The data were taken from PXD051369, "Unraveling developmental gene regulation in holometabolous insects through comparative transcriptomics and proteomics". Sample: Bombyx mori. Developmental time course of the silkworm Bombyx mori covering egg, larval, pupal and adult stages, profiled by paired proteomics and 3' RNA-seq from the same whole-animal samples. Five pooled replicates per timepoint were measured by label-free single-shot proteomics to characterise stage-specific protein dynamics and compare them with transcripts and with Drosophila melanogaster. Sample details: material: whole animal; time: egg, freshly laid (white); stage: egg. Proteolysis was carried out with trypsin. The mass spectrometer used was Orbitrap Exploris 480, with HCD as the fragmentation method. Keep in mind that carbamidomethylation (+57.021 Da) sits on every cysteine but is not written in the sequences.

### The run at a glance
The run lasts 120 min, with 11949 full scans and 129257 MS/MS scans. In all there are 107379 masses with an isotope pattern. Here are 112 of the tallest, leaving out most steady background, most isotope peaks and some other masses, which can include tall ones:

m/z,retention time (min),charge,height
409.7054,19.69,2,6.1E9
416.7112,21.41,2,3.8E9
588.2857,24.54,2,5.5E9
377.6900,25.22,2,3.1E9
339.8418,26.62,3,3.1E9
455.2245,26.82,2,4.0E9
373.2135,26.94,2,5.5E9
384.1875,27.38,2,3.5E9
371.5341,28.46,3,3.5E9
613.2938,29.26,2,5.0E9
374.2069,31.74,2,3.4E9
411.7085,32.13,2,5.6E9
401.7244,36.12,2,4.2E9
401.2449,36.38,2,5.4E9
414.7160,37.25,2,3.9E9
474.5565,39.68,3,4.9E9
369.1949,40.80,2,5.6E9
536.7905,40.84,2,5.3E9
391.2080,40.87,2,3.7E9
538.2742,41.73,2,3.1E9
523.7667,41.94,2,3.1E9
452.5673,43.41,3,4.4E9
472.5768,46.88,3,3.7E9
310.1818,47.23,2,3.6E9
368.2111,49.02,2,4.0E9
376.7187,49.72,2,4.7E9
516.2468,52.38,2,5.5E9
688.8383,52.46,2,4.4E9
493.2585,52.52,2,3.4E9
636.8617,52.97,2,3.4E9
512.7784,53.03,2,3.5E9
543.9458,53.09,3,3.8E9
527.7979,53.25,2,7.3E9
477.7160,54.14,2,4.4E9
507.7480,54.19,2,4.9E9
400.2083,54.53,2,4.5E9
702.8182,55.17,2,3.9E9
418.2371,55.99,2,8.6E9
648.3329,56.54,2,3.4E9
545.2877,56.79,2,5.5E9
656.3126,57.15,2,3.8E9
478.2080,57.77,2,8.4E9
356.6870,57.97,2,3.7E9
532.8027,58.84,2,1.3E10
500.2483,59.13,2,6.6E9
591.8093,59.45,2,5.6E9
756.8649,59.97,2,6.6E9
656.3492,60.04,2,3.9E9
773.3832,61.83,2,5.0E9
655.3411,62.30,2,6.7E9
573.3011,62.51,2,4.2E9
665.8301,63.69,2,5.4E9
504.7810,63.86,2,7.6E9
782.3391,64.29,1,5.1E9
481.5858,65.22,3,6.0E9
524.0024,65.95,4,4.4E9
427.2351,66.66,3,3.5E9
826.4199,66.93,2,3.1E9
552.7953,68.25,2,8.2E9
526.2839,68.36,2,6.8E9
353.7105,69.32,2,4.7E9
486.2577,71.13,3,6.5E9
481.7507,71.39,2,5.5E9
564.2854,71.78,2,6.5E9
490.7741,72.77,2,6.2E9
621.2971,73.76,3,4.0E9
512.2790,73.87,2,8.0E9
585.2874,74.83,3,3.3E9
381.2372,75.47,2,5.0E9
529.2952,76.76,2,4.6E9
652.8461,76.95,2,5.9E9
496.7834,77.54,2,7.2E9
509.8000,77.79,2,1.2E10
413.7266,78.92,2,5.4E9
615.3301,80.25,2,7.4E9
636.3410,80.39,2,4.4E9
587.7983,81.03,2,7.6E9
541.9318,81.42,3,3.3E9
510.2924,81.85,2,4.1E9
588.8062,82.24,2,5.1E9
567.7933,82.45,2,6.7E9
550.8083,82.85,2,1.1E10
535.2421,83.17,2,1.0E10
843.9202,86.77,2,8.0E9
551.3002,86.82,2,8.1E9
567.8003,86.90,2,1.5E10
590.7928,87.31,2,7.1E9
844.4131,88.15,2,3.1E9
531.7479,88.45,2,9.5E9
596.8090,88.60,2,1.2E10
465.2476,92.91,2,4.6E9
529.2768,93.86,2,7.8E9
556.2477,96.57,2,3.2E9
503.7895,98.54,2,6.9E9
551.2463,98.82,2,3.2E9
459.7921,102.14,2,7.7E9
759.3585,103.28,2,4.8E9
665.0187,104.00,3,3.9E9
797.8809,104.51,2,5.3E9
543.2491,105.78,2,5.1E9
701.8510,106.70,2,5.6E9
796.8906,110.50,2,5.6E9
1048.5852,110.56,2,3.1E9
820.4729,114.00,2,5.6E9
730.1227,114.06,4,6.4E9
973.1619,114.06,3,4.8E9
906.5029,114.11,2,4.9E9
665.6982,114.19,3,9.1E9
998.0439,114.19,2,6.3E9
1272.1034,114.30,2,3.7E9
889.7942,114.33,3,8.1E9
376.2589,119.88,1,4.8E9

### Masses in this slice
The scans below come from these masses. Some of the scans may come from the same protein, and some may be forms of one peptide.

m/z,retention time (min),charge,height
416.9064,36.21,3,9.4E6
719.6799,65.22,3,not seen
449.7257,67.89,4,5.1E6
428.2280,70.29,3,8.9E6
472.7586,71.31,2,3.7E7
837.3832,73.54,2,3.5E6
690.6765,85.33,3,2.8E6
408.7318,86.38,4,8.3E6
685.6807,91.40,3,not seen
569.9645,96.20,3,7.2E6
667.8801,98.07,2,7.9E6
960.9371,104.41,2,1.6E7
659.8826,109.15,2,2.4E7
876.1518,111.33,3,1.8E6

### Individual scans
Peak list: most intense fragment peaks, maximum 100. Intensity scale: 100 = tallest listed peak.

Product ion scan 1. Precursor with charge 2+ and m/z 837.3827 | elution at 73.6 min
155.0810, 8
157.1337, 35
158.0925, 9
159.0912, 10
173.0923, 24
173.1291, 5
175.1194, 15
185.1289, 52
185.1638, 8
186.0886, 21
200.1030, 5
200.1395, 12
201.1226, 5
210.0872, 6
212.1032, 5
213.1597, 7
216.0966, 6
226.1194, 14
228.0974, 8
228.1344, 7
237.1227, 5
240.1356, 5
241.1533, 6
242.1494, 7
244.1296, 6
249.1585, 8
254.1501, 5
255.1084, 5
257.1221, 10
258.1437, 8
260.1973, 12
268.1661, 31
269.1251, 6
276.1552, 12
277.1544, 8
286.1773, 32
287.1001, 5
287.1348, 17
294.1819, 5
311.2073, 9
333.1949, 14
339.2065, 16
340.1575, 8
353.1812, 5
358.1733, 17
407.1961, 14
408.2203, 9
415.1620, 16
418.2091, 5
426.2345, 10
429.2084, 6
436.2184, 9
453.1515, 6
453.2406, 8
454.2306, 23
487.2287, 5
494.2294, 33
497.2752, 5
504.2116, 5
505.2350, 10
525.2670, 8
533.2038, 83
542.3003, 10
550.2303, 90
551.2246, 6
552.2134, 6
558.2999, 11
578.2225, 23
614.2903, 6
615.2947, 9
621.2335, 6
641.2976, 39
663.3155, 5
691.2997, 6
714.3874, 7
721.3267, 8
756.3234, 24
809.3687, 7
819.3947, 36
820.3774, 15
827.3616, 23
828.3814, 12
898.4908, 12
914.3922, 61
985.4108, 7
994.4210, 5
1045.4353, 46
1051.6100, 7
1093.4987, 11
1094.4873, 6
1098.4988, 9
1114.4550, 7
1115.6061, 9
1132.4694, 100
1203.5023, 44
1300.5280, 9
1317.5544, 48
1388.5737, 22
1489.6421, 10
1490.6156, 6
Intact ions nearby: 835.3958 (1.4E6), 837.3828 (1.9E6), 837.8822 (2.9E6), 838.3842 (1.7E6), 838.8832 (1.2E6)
Peptide matches:
1) LATANASMSADFSMEK [firm, 99%]
From: Constitutive coactivator of PPAR-gamma-like protein 1 (A0A8R2DP16)
Ions assigned: y10 at 1132.47, y8 at 914.39, b2 at 185.13, y12 at 1317.55, y9 at 1045.44, y11 at 1203.50, y5 at 641.30, a2 at 157.13, y4 at 494.23, b3 at 286.18, b3-H2O at 268.17, internal-AT at 173.09, y6 at 756.32, b5-NH3 at 454.23, y7 at 827.36, y13 at 1388.57, internal-AN at 186.09, internal-ATAN at 358.17, internal-TAN at 287.13, b4-H2O at 339.21, y3 at 407.20, internal-ATA-H2O at 226.12, precursor-H2O^2 at 828.38, y2 at 276.16, y14 at 1489.64, b6 at 542.30, y12-NH3 at 1300.53, internal-AN-CO at 158.09, b6-NH3 at 525.27, internal-AT-H2O at 155.08, y2-H2O at 258.14, b5-H2O at 453.24, y10-H2O at 1114.46, internal-TAN-H2O at 269.13, internal-ATA at 244.13

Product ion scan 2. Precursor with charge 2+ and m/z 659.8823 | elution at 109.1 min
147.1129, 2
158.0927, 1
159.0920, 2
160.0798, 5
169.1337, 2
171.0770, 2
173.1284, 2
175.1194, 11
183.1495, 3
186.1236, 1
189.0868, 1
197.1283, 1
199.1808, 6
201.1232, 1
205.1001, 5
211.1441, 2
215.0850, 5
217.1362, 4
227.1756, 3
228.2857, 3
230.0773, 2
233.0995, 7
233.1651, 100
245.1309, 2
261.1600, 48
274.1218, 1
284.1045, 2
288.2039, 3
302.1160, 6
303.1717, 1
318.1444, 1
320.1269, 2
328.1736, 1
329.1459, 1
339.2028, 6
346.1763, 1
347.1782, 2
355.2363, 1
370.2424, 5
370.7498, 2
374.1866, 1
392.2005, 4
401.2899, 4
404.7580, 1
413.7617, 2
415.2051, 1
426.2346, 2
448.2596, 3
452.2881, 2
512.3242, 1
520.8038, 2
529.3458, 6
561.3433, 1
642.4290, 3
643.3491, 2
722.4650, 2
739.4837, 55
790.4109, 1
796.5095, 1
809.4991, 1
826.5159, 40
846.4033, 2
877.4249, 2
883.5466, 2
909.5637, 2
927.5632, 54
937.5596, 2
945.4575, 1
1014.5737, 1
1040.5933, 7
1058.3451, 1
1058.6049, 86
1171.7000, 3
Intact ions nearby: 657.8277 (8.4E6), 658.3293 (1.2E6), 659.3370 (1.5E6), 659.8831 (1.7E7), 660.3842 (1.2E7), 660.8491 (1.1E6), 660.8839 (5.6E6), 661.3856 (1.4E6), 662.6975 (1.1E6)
Peptide matches:
1) FIMTSPIQILR [firm, 99%]
From: Constitutive coactivator of PPAR-gamma-like protein 1 (A0A8R2DP16)
Ions assigned: a2 at 233.17, y9 at 1058.60, y6 at 739.48, y8 at 927.56, b2 at 261.16, y7 at 826.52, y1 at 175.12, y9-H2O at 1040.59, y4 at 529.35, internal-IL-CO at 199.18, internal-PIQ at 339.20, internal-MTS-H2O at 302.12, y6^2 at 370.24, internal-IM-CO at 217.14, b3 at 392.20, y3 at 401.29, y5 at 642.43, internal-PI-CO at 183.15, y2 at 288.20, internal-IL at 227.18, internal-PIQI at 452.29, internal-TS-H2O at 171.08, internal-PI at 211.14, y7^2 at 413.76, y9-H2O^2 at 520.80, internal-MTS at 320.13, internal-IM at 245.13, internal-SPIQ at 426.23, y1-NH3 at 158.09, y7-H2O^2 at 404.76, internal-TS at 189.09, y4-NH3 at 512.32, b7 at 790.41, b3-H2O at 374.19, internal-IQI at 355.24

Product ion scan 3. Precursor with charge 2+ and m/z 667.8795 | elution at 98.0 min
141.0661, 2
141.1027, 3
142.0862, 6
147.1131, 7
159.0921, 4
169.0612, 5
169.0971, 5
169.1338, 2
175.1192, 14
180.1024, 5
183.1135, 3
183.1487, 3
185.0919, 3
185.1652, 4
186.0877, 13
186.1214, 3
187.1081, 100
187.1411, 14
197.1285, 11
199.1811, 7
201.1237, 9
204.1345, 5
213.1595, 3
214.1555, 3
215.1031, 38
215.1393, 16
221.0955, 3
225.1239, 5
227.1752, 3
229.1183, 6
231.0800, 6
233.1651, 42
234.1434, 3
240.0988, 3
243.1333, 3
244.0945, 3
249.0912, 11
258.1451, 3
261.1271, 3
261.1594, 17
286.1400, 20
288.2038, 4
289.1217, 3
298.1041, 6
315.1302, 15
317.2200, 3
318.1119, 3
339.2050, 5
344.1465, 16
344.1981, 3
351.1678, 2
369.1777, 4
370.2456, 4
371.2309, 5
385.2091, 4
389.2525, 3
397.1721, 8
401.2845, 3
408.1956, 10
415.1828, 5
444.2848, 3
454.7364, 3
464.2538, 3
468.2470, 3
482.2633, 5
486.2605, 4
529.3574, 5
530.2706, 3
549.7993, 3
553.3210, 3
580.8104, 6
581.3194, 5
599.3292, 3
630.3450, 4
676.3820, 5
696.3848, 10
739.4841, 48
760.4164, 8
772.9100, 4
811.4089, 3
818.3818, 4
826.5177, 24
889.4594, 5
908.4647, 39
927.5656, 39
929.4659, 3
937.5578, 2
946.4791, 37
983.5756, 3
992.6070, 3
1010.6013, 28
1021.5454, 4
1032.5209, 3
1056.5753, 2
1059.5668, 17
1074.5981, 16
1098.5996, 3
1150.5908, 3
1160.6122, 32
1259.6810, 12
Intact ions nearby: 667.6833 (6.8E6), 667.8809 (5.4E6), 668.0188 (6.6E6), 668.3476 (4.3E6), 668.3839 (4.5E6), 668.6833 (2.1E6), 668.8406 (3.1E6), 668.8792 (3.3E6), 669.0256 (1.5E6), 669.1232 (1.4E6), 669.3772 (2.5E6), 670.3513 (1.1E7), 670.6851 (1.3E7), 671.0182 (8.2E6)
Compared with scan 2, this peptide measures about 15.99 Da heavier. Shared peaks include scan 2's b2, y1, y2, y3, y6, y6^2, y7 and y8. Shifted by that mass: scan 2's b3 to 408.20, y9 to 1074.60.
Peptide matches:
1) FIM[Oxidation]TSPIQILR [firm, 99%]
From: Constitutive coactivator of PPAR-gamma-like protein 1 (A0A8R2DP16)
Ions assigned: y6 at 739.48, a2 at 233.17, y8 at 927.57, y9-CH4SO at 1010.60, y7 at 826.52, internal-TSP at 286.14, b2 at 261.16, y9 at 1074.60, y1 at 175.12, b3 at 408.20, internal-PIQ at 339.21, y6^2 at 370.25, y2 at 288.20, y3 at 401.28, b3-CH4SO at 344.20
Probable second peptide in the scan: DVEIGDIVTIGECRPLSK, 3+, precursor 667.68. Ions: y1 at 147.11, b2 at 215.10, y2 at 234.14, b3 at 344.15, y4 at 444.28, y6 at 760.42, y7 at 889.46, y8 at 946.48, y9 at 1059.57, y10 at 1160.61, y11 at 1259.68

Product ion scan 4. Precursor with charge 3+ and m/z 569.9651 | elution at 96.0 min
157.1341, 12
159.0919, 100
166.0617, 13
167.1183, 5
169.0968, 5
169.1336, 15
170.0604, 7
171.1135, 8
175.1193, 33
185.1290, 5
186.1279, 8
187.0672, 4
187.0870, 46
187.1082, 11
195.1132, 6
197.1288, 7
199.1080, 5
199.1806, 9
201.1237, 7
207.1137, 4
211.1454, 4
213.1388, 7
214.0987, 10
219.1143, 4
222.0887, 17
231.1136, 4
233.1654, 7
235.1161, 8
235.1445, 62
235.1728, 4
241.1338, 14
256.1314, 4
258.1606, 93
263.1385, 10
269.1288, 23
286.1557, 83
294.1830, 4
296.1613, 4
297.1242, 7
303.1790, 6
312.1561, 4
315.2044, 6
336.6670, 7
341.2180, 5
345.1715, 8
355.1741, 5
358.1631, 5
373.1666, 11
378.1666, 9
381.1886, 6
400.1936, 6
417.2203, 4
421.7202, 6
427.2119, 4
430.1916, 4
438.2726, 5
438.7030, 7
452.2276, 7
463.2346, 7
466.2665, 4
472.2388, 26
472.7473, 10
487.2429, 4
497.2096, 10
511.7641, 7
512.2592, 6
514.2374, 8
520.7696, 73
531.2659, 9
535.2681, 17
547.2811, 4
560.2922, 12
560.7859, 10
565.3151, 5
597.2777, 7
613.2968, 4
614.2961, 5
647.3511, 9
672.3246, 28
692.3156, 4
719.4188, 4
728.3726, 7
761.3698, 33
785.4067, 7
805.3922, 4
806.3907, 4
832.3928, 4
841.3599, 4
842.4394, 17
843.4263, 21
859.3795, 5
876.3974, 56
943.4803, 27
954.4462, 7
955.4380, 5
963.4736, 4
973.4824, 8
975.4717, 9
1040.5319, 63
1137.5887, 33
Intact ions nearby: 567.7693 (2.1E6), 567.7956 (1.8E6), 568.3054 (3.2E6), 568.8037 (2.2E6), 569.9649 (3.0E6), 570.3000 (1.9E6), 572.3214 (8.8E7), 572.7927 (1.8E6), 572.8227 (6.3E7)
Peptide matches:
1) VWWVPPTGLHSCLR [firm, 99%]
From: Constitutive coactivator of PPAR-gamma-like protein 1 (A0A8R2DP16)
Ions assigned: imm W at 159.09, a2 at 258.16, b2 at 286.16, y9^2 at 520.77, y9 at 1040.53, y1 at 175.12, y10 at 1137.59, y5 at 672.32, y8 at 943.48, b3 at 472.24, y7 at 842.44, y4 at 535.27, internal-VP-CO at 169.13, y10-H2O^2 at 560.29, internal-WW at 373.17, y10-NH3^2 at 560.79, internal-WW-CO at 345.17, internal-GL at 171.11, y5^2 at 336.67, internal-VP at 197.13, y8-H2O^2 at 463.23, y6 at 785.41, y9-H2O^2 at 511.76, y9-NH3^2 at 512.26, internal-PP at 195.11, y7^2 at 421.72, internal-PP-CO at 167.12, internal-PT at 199.11, internal-PTG at 256.13, internal-PPTGL at 466.27, internal-PPT at 296.16, internal-VPP at 294.18

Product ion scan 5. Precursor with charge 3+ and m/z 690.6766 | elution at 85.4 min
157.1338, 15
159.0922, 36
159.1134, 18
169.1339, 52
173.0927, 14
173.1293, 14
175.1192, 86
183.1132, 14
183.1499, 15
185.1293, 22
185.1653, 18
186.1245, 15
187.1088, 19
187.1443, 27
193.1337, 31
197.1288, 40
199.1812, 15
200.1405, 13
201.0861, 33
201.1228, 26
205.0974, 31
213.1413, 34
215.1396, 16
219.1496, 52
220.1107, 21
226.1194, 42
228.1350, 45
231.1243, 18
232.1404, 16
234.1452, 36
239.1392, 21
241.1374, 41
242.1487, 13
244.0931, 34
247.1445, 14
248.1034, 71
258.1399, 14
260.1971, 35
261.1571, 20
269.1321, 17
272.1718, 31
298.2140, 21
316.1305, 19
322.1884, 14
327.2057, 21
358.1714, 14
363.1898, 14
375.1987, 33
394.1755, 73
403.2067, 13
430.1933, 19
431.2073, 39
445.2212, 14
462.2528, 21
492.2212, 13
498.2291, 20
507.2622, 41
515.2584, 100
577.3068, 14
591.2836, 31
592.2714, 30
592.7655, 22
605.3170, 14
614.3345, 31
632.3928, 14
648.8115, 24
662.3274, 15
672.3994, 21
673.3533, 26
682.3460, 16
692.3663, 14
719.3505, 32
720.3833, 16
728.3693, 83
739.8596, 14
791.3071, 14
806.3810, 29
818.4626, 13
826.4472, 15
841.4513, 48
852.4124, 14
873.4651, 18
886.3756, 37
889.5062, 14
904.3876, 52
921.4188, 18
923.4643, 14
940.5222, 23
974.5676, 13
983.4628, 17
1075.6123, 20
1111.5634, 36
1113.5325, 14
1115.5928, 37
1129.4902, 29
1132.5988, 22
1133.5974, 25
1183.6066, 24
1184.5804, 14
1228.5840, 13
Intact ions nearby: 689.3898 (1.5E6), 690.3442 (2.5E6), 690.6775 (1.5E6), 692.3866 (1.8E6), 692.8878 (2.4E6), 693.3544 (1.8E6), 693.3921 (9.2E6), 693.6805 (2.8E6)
Peptide matches:
1) EYM[Oxidation]VHDLPQVLNVPQDR at M+1 [good, 85%]
2) EYMVH[Oxidation]DLPQVLNVPQDR at M+1 [speculative, 10%]
The site of the modification is ambiguous.
From: Constitutive coactivator of PPAR-gamma-like protein 1 (A0A8R2DP16)
Ions assigned, taking the likeliest candidate: y4 at 515.26, y1 at 175.12, y6 at 728.37, b7 at 904.39, y7 at 841.45, b7-H2O at 886.38, b12-H2O^2 at 719.35, y5 at 614.33, b9 at 1129.49, y8 at 940.52, internal-VLN at 327.21, y8-NH3^2 at 462.25, y4-NH3 at 498.23, b11-H2O^2 at 662.33, b6 at 791.31, b8-H2O^2 at 492.22

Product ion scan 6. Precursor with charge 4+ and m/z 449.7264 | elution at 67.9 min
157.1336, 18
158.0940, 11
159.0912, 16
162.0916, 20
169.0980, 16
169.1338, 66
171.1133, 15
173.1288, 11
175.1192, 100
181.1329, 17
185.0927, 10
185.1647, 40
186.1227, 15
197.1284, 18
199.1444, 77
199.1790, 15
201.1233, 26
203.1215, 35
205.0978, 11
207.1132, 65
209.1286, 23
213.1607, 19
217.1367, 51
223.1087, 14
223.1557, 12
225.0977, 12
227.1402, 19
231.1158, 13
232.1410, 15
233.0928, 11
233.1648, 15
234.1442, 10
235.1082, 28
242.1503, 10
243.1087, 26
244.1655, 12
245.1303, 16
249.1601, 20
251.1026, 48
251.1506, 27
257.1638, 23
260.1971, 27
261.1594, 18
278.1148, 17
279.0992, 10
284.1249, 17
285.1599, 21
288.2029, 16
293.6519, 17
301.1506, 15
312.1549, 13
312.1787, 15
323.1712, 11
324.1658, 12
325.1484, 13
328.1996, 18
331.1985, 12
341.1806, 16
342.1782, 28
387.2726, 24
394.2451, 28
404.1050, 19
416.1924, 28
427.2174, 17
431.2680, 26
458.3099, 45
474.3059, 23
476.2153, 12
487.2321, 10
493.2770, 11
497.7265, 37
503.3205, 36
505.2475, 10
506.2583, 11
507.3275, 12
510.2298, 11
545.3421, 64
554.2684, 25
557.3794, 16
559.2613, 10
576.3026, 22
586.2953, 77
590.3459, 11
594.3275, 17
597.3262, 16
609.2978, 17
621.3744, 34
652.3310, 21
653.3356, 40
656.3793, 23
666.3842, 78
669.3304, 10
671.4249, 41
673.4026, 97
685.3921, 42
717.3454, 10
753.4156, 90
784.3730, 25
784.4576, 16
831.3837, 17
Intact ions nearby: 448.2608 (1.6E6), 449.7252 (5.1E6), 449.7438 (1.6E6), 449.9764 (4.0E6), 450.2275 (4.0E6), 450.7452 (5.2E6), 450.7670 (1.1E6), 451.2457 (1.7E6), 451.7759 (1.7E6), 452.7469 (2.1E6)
Peptide matches:
1) QNVYAILYNMHHHR [firm, 99%]
From: Constitutive coactivator of PPAR-gamma-like protein 1 (A0A8R2DP16)
Ions assigned: y1 at 175.12, y4 at 586.30, y7^2 at 497.73, y6^2 at 416.19, b3 at 342.18, b2 at 243.11, y8^2 at 554.27, y4^2 at 293.65, y6 at 831.38, y2 at 312.18, b3-NH3 at 325.15, b3-H2O at 324.17, b2-H2O at 225.10, y1-NH3 at 158.09, y5 at 717.35, b4 at 505.25, b4-H2O at 487.23

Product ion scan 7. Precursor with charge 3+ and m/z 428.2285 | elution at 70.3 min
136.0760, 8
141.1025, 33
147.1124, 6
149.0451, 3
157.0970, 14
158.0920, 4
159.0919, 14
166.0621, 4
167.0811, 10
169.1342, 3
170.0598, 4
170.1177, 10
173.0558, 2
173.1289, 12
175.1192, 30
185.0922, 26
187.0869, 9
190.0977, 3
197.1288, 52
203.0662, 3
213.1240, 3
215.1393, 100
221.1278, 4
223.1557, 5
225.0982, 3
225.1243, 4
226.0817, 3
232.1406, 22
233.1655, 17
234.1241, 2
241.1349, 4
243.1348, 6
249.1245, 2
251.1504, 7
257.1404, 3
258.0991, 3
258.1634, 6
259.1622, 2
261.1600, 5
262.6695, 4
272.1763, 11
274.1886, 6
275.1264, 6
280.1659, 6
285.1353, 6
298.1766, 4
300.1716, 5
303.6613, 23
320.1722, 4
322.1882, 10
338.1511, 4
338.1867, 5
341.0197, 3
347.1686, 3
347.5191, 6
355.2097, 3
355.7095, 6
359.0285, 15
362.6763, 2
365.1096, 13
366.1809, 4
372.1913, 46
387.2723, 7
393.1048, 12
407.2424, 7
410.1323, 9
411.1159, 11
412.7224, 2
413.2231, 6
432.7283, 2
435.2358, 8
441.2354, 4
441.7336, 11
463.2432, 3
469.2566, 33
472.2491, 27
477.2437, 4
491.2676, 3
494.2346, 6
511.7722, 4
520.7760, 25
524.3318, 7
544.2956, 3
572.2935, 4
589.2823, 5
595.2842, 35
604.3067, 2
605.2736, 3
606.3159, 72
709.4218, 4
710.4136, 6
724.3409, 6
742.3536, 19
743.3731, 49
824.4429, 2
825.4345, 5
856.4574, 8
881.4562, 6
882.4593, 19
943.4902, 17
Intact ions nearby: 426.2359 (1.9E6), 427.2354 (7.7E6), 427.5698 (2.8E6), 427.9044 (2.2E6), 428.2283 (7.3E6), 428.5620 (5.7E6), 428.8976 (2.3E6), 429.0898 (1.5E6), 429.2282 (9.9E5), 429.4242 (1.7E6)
Peptide matches:
1) EIPSIHHFFR [firm, 99%]
From: Constitutive coactivator of PPAR-gamma-like protein 1 (A0A8R2DP16)
Ions assigned: a2 at 215.14, y4 at 606.32, y5 at 743.37, y5^2 at 372.19, y3 at 469.26, y1 at 175.12, y7^2 at 472.25, internal-PS at 185.09, y8^2 at 520.78, y4^2 at 303.66, y7 at 943.49, internal-PS-CO at 157.10, internal-PS-H2O at 167.08, y2 at 322.19, internal-PSIH at 435.24, y6 at 856.46, internal-IH at 251.15, internal-IPS-H2O at 280.17, internal-HF at 285.14, internal-HH at 275.13, y8^3 at 347.52, b2 at 243.13, internal-IH-CO at 223.16, y1-NH3 at 158.09, b2-H2O at 225.12, internal-PSIHH at 572.29, y8-H2O^2 at 511.77, internal-IPS at 298.18, y7-H2O^2 at 463.24, internal-HF-CO at 257.14

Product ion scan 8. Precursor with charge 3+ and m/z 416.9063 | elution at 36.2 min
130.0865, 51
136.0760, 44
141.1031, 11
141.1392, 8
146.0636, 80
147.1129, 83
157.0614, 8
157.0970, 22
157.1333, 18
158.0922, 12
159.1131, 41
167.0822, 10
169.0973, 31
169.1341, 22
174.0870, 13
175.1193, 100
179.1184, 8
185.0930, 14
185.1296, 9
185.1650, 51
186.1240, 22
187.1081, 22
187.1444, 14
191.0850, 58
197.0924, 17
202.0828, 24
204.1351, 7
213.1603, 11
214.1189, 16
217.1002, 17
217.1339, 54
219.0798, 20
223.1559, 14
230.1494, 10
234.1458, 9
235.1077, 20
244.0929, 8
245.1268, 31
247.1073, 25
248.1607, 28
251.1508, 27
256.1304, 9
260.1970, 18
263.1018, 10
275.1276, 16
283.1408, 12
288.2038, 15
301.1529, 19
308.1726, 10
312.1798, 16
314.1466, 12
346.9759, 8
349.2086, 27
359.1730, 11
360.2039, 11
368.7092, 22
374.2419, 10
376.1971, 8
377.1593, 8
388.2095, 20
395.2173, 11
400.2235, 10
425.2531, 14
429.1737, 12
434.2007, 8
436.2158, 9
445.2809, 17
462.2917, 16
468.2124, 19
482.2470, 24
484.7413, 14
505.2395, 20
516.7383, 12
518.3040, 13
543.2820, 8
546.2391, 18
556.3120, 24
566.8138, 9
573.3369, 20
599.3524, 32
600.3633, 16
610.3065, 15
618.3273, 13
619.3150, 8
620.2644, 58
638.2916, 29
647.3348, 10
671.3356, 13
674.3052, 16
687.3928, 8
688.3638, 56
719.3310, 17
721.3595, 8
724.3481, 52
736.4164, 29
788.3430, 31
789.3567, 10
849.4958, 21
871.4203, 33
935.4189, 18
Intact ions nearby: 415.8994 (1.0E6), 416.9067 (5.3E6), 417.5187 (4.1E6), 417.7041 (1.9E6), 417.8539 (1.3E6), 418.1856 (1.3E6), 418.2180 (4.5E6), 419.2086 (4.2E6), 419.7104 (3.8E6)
Peptide matches:
1) VNSVLHHITTK [firm, 99%]
From: Constitutive coactivator of PPAR-gamma-like protein 1 (A0A8R2DP16)
Ions assigned: y1 at 147.11, y1-NH3 at 130.09, y5 at 599.35, y6 at 736.42, y2 at 248.16, y3 at 349.21, a2 at 186.12, y6^2 at 368.71, y7 at 849.50, internal-LHH at 388.21, b3 at 301.15, b2-NH3 at 197.09, b2 at 214.12, y4 at 462.29, y7^2 at 425.25, y9^2 at 518.30, b3-H2O at 283.14, y2-H2O at 230.15, b4 at 400.22, y10-NH3^2 at 566.81

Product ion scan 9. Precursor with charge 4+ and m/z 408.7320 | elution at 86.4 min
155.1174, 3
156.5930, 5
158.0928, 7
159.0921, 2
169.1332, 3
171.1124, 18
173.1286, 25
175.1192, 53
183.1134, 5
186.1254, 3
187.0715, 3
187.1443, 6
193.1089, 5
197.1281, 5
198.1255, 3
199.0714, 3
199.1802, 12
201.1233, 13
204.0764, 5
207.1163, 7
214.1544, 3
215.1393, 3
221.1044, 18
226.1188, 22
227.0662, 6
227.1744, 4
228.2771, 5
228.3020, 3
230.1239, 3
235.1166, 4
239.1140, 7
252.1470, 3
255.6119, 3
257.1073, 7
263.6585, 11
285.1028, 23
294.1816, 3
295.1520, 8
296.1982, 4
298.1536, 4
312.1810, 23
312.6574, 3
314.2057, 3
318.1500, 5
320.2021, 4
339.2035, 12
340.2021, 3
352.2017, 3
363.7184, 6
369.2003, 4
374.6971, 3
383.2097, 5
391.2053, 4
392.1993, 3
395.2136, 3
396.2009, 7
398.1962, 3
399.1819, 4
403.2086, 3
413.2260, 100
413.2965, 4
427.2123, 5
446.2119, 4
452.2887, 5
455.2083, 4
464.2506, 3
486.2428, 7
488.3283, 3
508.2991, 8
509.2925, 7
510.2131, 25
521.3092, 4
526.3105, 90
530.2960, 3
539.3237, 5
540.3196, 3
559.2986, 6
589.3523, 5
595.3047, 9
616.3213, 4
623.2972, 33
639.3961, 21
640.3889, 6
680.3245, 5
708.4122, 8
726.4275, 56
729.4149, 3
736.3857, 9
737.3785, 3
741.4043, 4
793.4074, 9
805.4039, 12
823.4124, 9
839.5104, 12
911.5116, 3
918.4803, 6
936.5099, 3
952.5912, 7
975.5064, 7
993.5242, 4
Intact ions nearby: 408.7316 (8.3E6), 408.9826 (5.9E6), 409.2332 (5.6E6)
Peptide matches:
1) GLM[Oxidation]HPQLLSILTHR [firm, 99%]
From: Constitutive coactivator of PPAR-gamma-like protein 1 (A0A8R2DP16)
Ions assigned: y3 at 413.23, y4 at 526.31, y6 at 726.43, y1 at 175.12, internal-LS-CO at 173.13, internal-M[Oxidation]HPQ at 510.21, internal-M[Oxidation]H at 285.10, y2 at 312.18, internal-PQ at 226.12, y5 at 639.40, b2 at 171.11, internal-TH-H2O at 221.10, internal-LS at 201.12, y7 at 839.51, internal-PQL at 339.20, internal-LL-CO at 199.18, y4^2 at 263.66, b7 at 793.41, y4-H2O at 508.30, y6-H2O at 708.41, y2-NH3 at 295.15, internal-M[Oxidation]H-CO at 257.11, y4-NH3 at 509.29, y3-NH3 at 396.20, y1-NH3 at 158.09, y3^2 at 207.12, b9-H2O at 975.51, internal-TH at 239.11, y8 at 952.59, y6^2 at 363.72, internal-LT-CO at 187.14, b6 at 680.32, y10^2 at 589.35, a4 at 427.21, internal-LS-H2O at 183.11, y2^2 at 156.59, internal-PQLLS at 539.32, b3 at 318.15, internal-PQLL at 452.29, internal-LT-H2O at 197.13, internal-LL at 227.17, b4 at 455.21, b6-CH4SO at 616.32, b9 at 993.52, y5^2 at 320.20, internal-LLS-H2O at 296.20, internal-LT at 215.14, internal-LTH at 352.20, internal-LLS at 314.21, y3-H2O at 395.21, internal-PQ-CO at 198.13

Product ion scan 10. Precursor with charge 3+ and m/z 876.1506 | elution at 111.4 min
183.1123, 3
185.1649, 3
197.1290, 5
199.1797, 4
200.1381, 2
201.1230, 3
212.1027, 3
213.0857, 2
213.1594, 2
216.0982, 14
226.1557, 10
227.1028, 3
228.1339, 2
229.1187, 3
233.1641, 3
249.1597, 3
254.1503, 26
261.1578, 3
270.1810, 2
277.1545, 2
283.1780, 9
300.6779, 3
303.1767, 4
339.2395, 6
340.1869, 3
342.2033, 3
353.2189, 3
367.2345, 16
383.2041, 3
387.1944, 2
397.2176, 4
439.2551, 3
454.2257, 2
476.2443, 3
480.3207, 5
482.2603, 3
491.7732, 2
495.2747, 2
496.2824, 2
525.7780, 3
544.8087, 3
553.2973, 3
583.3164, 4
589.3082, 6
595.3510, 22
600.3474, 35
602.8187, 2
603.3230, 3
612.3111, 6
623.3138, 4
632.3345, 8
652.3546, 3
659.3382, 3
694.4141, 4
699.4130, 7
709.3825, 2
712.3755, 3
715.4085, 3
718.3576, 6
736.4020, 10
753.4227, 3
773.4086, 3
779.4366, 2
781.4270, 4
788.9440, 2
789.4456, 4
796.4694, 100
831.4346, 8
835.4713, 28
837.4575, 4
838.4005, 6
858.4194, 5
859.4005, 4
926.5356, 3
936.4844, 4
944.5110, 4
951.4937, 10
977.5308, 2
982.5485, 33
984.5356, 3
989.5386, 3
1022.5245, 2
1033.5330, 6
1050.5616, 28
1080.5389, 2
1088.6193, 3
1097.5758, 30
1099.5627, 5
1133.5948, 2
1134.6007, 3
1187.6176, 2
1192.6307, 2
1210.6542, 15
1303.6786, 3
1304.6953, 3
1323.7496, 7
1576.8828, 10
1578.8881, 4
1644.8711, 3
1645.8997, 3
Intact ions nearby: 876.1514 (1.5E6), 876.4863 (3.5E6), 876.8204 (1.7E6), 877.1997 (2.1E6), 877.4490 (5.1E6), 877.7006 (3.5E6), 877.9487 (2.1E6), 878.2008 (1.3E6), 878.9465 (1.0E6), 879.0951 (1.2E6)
Peptide matches:
1) TNPGKNPEIVPGVLLDWPVPTVQR [firm, 99%]
From: Constitutive coactivator of PPAR-gamma-like protein 1 (A0A8R2DP16)
Ions assigned: y7 at 796.47, y5 at 600.35, y8 at 982.55, y9 at 1097.58, b10 at 1050.56, internal-VPG at 254.15, internal-IVPG at 367.23, y10 at 1210.65, b2 at 216.10, b9 at 951.49, y14 at 1576.88, internal-PGK at 283.18, y6 at 699.41, y11 at 1323.75, b10-NH3 at 1033.53, b6 at 612.31, b8 at 838.40, internal-PGVLL at 480.32, internal-VP at 197.13, y5-NH3 at 583.32, internal-PGKNPE at 623.31, internal-NPGK at 397.22, y2 at 303.18, y14^2 13C at 789.45, internal-EIV at 342.20, b12^2 13C at 603.32, internal-PE at 227.10, b16 at 1644.87, internal-PEI at 340.19, b13 at 1303.68, internal-LD at 229.12, internal-PEIV at 439.26, internal-NP at 212.10, b13^2 at 652.35, b10^2 at 525.78, internal-IV-CO at 185.16, internal-TV at 201.12, y5^2 at 300.68, internal-TV-H2O at 183.11, internal-WPV at 383.20, b9^2 at 476.24, internal-VPGV at 353.22, b12^2 at 602.82, y14^2 at 788.94, y10-H2O at 1192.63, y8^2 at 491.77, internal-NPEI at 454.23, internal-VQ at 228.13, internal-GVL at 270.18, y7-NH3 at 779.44, internal-IV at 213.16, y9-NH3 at 1080.54, b12-NH3 at 1187.62, internal-VQ-CO at 200.14

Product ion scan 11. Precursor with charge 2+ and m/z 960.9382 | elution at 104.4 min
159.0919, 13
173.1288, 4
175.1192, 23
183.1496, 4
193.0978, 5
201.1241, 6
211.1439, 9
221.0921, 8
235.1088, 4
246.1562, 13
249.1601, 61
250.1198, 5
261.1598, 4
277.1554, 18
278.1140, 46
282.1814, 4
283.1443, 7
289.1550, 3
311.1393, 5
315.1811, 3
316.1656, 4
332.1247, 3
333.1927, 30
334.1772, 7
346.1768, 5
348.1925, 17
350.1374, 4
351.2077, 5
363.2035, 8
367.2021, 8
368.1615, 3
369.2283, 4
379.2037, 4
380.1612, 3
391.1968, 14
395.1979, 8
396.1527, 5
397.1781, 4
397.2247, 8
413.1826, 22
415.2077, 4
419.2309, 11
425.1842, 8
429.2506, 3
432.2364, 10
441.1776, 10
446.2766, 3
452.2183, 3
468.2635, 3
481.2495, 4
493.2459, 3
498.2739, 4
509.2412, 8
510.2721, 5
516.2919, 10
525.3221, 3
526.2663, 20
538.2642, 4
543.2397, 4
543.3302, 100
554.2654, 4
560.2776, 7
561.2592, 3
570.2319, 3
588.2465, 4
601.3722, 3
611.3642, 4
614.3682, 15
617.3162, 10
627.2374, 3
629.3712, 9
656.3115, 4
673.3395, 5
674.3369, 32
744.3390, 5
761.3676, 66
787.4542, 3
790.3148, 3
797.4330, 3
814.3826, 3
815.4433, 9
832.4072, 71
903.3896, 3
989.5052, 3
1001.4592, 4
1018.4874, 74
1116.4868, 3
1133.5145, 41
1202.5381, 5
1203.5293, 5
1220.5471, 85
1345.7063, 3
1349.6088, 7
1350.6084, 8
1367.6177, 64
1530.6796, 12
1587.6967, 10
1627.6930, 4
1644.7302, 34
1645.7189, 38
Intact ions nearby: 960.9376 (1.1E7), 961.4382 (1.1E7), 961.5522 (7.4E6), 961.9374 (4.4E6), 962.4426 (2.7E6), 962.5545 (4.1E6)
Peptide matches:
1) LYGGYFSDWASGGQWAR [firm, 99%]
From: Constitutive coactivator of PPAR-gamma-like protein 1 (A0A8R2DP16)
Ions assigned: y11 at 1220.55, y9 at 1018.49, y8 at 832.41, y7 at 761.37, y12 at 1367.62, a2 at 249.16, internal-YGG at 278.11, y10 at 1133.51, y15 at 1644.73, y6 at 674.34, y1 at 175.12, a5 at 526.27, b2 at 277.16, b4 at 391.20, imm W at 159.09, y2 at 246.16, y13 at 1530.68, internal-YGGY at 441.18, y14 at 1587.70, y3 at 432.24, y5 at 617.32, a4 at 363.20, internal-YG at 221.09, internal-GGYF at 425.18, y12-H2O 13C at 1350.61, y12-H2O at 1349.61, b3 at 334.18, internal-YF-CO at 283.14, y11-NH3 at 1203.53, y11-H2O at 1202.54, internal-YF at 311.14, y7-NH3 at 744.34, internal-YG-CO at 193.10, internal-FSD at 350.14, internal-FS at 235.11, b5 at 554.27, y3-NH3 at 415.21, b3-H2O at 316.17, y9-NH3 at 1001.46, y15-NH3 at 1627.69, b8 at 903.39, internal-FSD-H2O at 332.12, y10-NH3 at 1116.49, internal-GYF at 368.16

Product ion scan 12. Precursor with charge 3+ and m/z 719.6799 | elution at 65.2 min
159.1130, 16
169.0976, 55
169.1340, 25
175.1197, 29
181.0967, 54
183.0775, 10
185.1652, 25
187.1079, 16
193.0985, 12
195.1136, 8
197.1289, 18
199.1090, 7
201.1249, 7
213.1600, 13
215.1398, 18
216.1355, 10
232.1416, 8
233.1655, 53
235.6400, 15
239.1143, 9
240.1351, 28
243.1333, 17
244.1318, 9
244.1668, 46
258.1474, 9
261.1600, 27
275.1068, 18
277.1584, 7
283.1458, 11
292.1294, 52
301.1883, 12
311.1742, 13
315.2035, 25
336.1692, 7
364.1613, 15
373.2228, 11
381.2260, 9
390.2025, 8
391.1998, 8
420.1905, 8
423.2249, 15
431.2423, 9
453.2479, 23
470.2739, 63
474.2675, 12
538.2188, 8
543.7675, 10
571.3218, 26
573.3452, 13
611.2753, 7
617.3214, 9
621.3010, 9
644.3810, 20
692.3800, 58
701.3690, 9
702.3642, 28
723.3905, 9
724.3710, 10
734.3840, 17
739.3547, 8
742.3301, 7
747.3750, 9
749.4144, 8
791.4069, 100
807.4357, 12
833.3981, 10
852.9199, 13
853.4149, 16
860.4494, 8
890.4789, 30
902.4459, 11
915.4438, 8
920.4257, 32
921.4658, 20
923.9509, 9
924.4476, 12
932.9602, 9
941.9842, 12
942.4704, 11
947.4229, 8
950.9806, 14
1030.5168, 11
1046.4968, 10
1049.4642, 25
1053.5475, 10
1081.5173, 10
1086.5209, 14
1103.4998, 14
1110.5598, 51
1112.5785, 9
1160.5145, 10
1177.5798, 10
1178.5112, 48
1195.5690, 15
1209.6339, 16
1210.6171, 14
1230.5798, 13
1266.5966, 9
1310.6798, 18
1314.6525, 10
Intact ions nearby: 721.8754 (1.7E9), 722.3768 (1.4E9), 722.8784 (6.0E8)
Peptide matches:
1) YQQMSAHTVGYVGYTPPTR at M+1 [firm, 99%]
From: Constitutive coactivator of PPAR-gamma-like protein 1 (A0A8R2DP16)
Ions assigned: y7 at 791.41, y4 at 470.27, b2 at 292.13, y10 at 1110.56, y8 at 890.48, y1 at 175.12, internal-TVG-H2O at 240.14, y5 at 571.32, y4-NH3 at 453.25, y12 at 1310.68, b2-NH3 at 275.11, y6 at 734.38, y11 at 1209.63, y4^2 at 235.64, b10 at 1103.50, y17-NH3^2 at 924.45, y3 at 373.22, y13^2 at 724.37, y9 at 1053.55, y17-H2O^2 at 923.95, internal-TVG at 258.15, y17^2 at 932.96, b3 at 420.19, y5-H2O^2 at 277.16

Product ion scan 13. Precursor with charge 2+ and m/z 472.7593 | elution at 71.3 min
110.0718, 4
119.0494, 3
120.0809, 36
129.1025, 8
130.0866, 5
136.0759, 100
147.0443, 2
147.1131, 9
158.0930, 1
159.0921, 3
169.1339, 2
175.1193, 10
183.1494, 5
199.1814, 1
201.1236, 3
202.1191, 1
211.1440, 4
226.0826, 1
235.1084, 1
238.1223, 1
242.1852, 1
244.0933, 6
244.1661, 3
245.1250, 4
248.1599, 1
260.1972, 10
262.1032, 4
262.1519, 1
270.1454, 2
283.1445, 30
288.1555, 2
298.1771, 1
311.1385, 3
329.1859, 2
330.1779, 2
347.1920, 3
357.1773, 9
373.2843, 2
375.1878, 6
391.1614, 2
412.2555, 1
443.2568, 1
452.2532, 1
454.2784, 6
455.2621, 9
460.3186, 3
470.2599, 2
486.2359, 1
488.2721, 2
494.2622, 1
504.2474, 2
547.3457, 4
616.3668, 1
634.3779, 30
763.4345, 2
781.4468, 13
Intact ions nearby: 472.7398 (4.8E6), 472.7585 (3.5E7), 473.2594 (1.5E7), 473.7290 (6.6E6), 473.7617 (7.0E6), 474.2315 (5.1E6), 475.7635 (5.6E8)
Peptide matches:
1) YFSSSLLK [firm, 99%]
From: Constitutive coactivator of PPAR-gamma-like protein 1 (A0A8R2DP16)
Ions assigned: imm Y at 136.08, imm F at 120.08, a2 at 283.14, y6 at 634.38, y7 at 781.45, y2 at 260.20, y1 at 147.11, y1-H2O at 129.10, internal-SSS-H2O at 244.09, internal-SSSL at 375.19, y1-NH3 at 130.09, y5 at 547.35, internal-SSS at 262.10, y4 at 460.32, b2 at 311.14, internal-SL at 201.12, y3 at 373.28, internal-SSL-H2O at 270.15, y7-H2O at 763.43, internal-SSL at 288.16, y2-H2O at 242.19, internal-FS at 235.11, y6-H2O at 616.37

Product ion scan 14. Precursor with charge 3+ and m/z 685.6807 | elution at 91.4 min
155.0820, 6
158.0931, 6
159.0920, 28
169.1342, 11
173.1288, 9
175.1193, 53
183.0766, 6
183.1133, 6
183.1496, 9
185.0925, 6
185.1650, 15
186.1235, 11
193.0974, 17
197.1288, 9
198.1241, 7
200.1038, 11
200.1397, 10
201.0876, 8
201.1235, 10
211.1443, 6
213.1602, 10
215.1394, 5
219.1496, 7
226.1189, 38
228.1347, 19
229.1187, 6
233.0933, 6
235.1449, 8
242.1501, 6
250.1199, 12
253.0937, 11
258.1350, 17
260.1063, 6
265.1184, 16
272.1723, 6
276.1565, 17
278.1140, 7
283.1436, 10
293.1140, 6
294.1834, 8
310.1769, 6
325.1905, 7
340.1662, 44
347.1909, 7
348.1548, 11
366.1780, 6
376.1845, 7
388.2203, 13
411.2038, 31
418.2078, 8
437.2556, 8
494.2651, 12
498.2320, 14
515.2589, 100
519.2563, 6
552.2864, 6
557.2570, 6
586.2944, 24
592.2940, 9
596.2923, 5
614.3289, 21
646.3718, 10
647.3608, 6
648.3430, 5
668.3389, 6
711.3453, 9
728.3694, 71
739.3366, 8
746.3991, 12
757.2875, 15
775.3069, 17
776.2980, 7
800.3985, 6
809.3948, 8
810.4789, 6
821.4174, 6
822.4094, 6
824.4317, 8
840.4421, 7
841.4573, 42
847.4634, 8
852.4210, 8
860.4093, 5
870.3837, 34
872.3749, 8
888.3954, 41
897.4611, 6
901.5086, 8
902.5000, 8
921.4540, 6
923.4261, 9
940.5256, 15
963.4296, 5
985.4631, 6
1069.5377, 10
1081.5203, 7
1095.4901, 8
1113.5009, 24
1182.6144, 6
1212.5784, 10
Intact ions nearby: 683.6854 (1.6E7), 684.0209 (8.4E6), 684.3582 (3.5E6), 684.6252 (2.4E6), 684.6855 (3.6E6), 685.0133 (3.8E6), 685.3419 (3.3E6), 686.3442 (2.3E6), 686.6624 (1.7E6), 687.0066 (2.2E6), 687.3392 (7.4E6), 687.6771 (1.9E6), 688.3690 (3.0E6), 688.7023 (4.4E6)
Peptide matches:
1) EYMVHDLPQVLNVPQDR at M+2 [firm, 99%]
From: Constitutive coactivator of PPAR-gamma-like protein 1 (A0A8R2DP16)
Ions assigned: y4 at 515.26, y6 at 728.37, y1 at 175.12, y7 at 841.46, b7 at 888.40, internal-PQ at 226.12, b7-H2O at 870.38, b9 at 1113.50, y5 at 614.33, internal-QV at 228.13, y4^2 at 258.14, b6 at 775.31, a2 at 265.12, internal-VL-CO at 185.17, y8 at 940.53, y4-NH3 at 498.23, internal-HD at 253.09, internal-VP-CO at 169.13, internal-VL at 213.16, internal-QV-CO at 200.14, b10 at 1212.58, internal-DL-CO at 201.12, internal-LP-CO at 183.15, internal-VP at 197.13, y6-NH3 at 711.35, y7-NH3 at 824.43, y3 at 418.21, b9-H2O at 1095.49, internal-PQ-CO at 198.12, internal-PQV at 325.19, b9^2 at 557.26, internal-HDL at 366.18, b2 at 293.11, internal-DL at 229.12, y1-NH3 at 158.09, internal-LP at 211.14

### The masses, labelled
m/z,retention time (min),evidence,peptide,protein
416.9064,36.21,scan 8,VNSVLHHITTK,Constitutive coactivator of PPAR-gamma-like protein 1 (A0A8R2DP16)
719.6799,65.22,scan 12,YQQMSAHTVGYVGYTPPTR at M+1,Constitutive coactivator of PPAR-gamma-like protein 1 (A0A8R2DP16)
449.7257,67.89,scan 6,QNVYAILYNMHHHR,Constitutive coactivator of PPAR-gamma-like protein 1 (A0A8R2DP16)
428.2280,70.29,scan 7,EIPSIHHFFR,Constitutive coactivator of PPAR-gamma-like protein 1 (A0A8R2DP16)
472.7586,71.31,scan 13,YFSSSLLK,Constitutive coactivator of PPAR-gamma-like protein 1 (A0A8R2DP16)
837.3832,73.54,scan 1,LATANASMSADFSMEK,Constitutive coactivator of PPAR-gamma-like protein 1 (A0A8R2DP16)
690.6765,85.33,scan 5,EYM[Oxidation]VHDLPQVLNVPQDR at M+1 (site uncertain),Constitutive coactivator of PPAR-gamma-like protein 1 (A0A8R2DP16)
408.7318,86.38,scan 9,GLM[Oxidation]HPQLLSILTHR,Constitutive coactivator of PPAR-gamma-like protein 1 (A0A8R2DP16)
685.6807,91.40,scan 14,EYMVHDLPQVLNVPQDR at M+2,Constitutive coactivator of PPAR-gamma-like protein 1 (A0A8R2DP16)
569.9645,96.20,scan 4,VWWVPPTGLHSCLR,Constitutive coactivator of PPAR-gamma-like protein 1 (A0A8R2DP16)
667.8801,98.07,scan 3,FIM[Oxidation]TSPIQILR,Constitutive coactivator of PPAR-gamma-like protein 1 (A0A8R2DP16)
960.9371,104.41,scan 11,LYGGYFSDWASGGQWAR,Constitutive coactivator of PPAR-gamma-like protein 1 (A0A8R2DP16)
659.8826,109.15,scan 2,FIMTSPIQILR,Constitutive coactivator of PPAR-gamma-like protein 1 (A0A8R2DP16)
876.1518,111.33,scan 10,TNPGKNPEIVPGVLLDWPVPTVQR,Constitutive coactivator of PPAR-gamma-like protein 1 (A0A8R2DP16)

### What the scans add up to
- Scans 1, 2, 3, 4, 5, 6, 7, 8, 9, 10, 11, 12, 13 and 14: 12 peptides of Constitutive coactivator of PPAR-gamma-like protein 1 (A0A8R2DP16). These scans cover residues 43-59, 107-117, 124-137, 185-192, 203-219, 360-375, 450-463, 478-487, 491-504, 535-558, 605-615 and 785-803 of its 941 residues.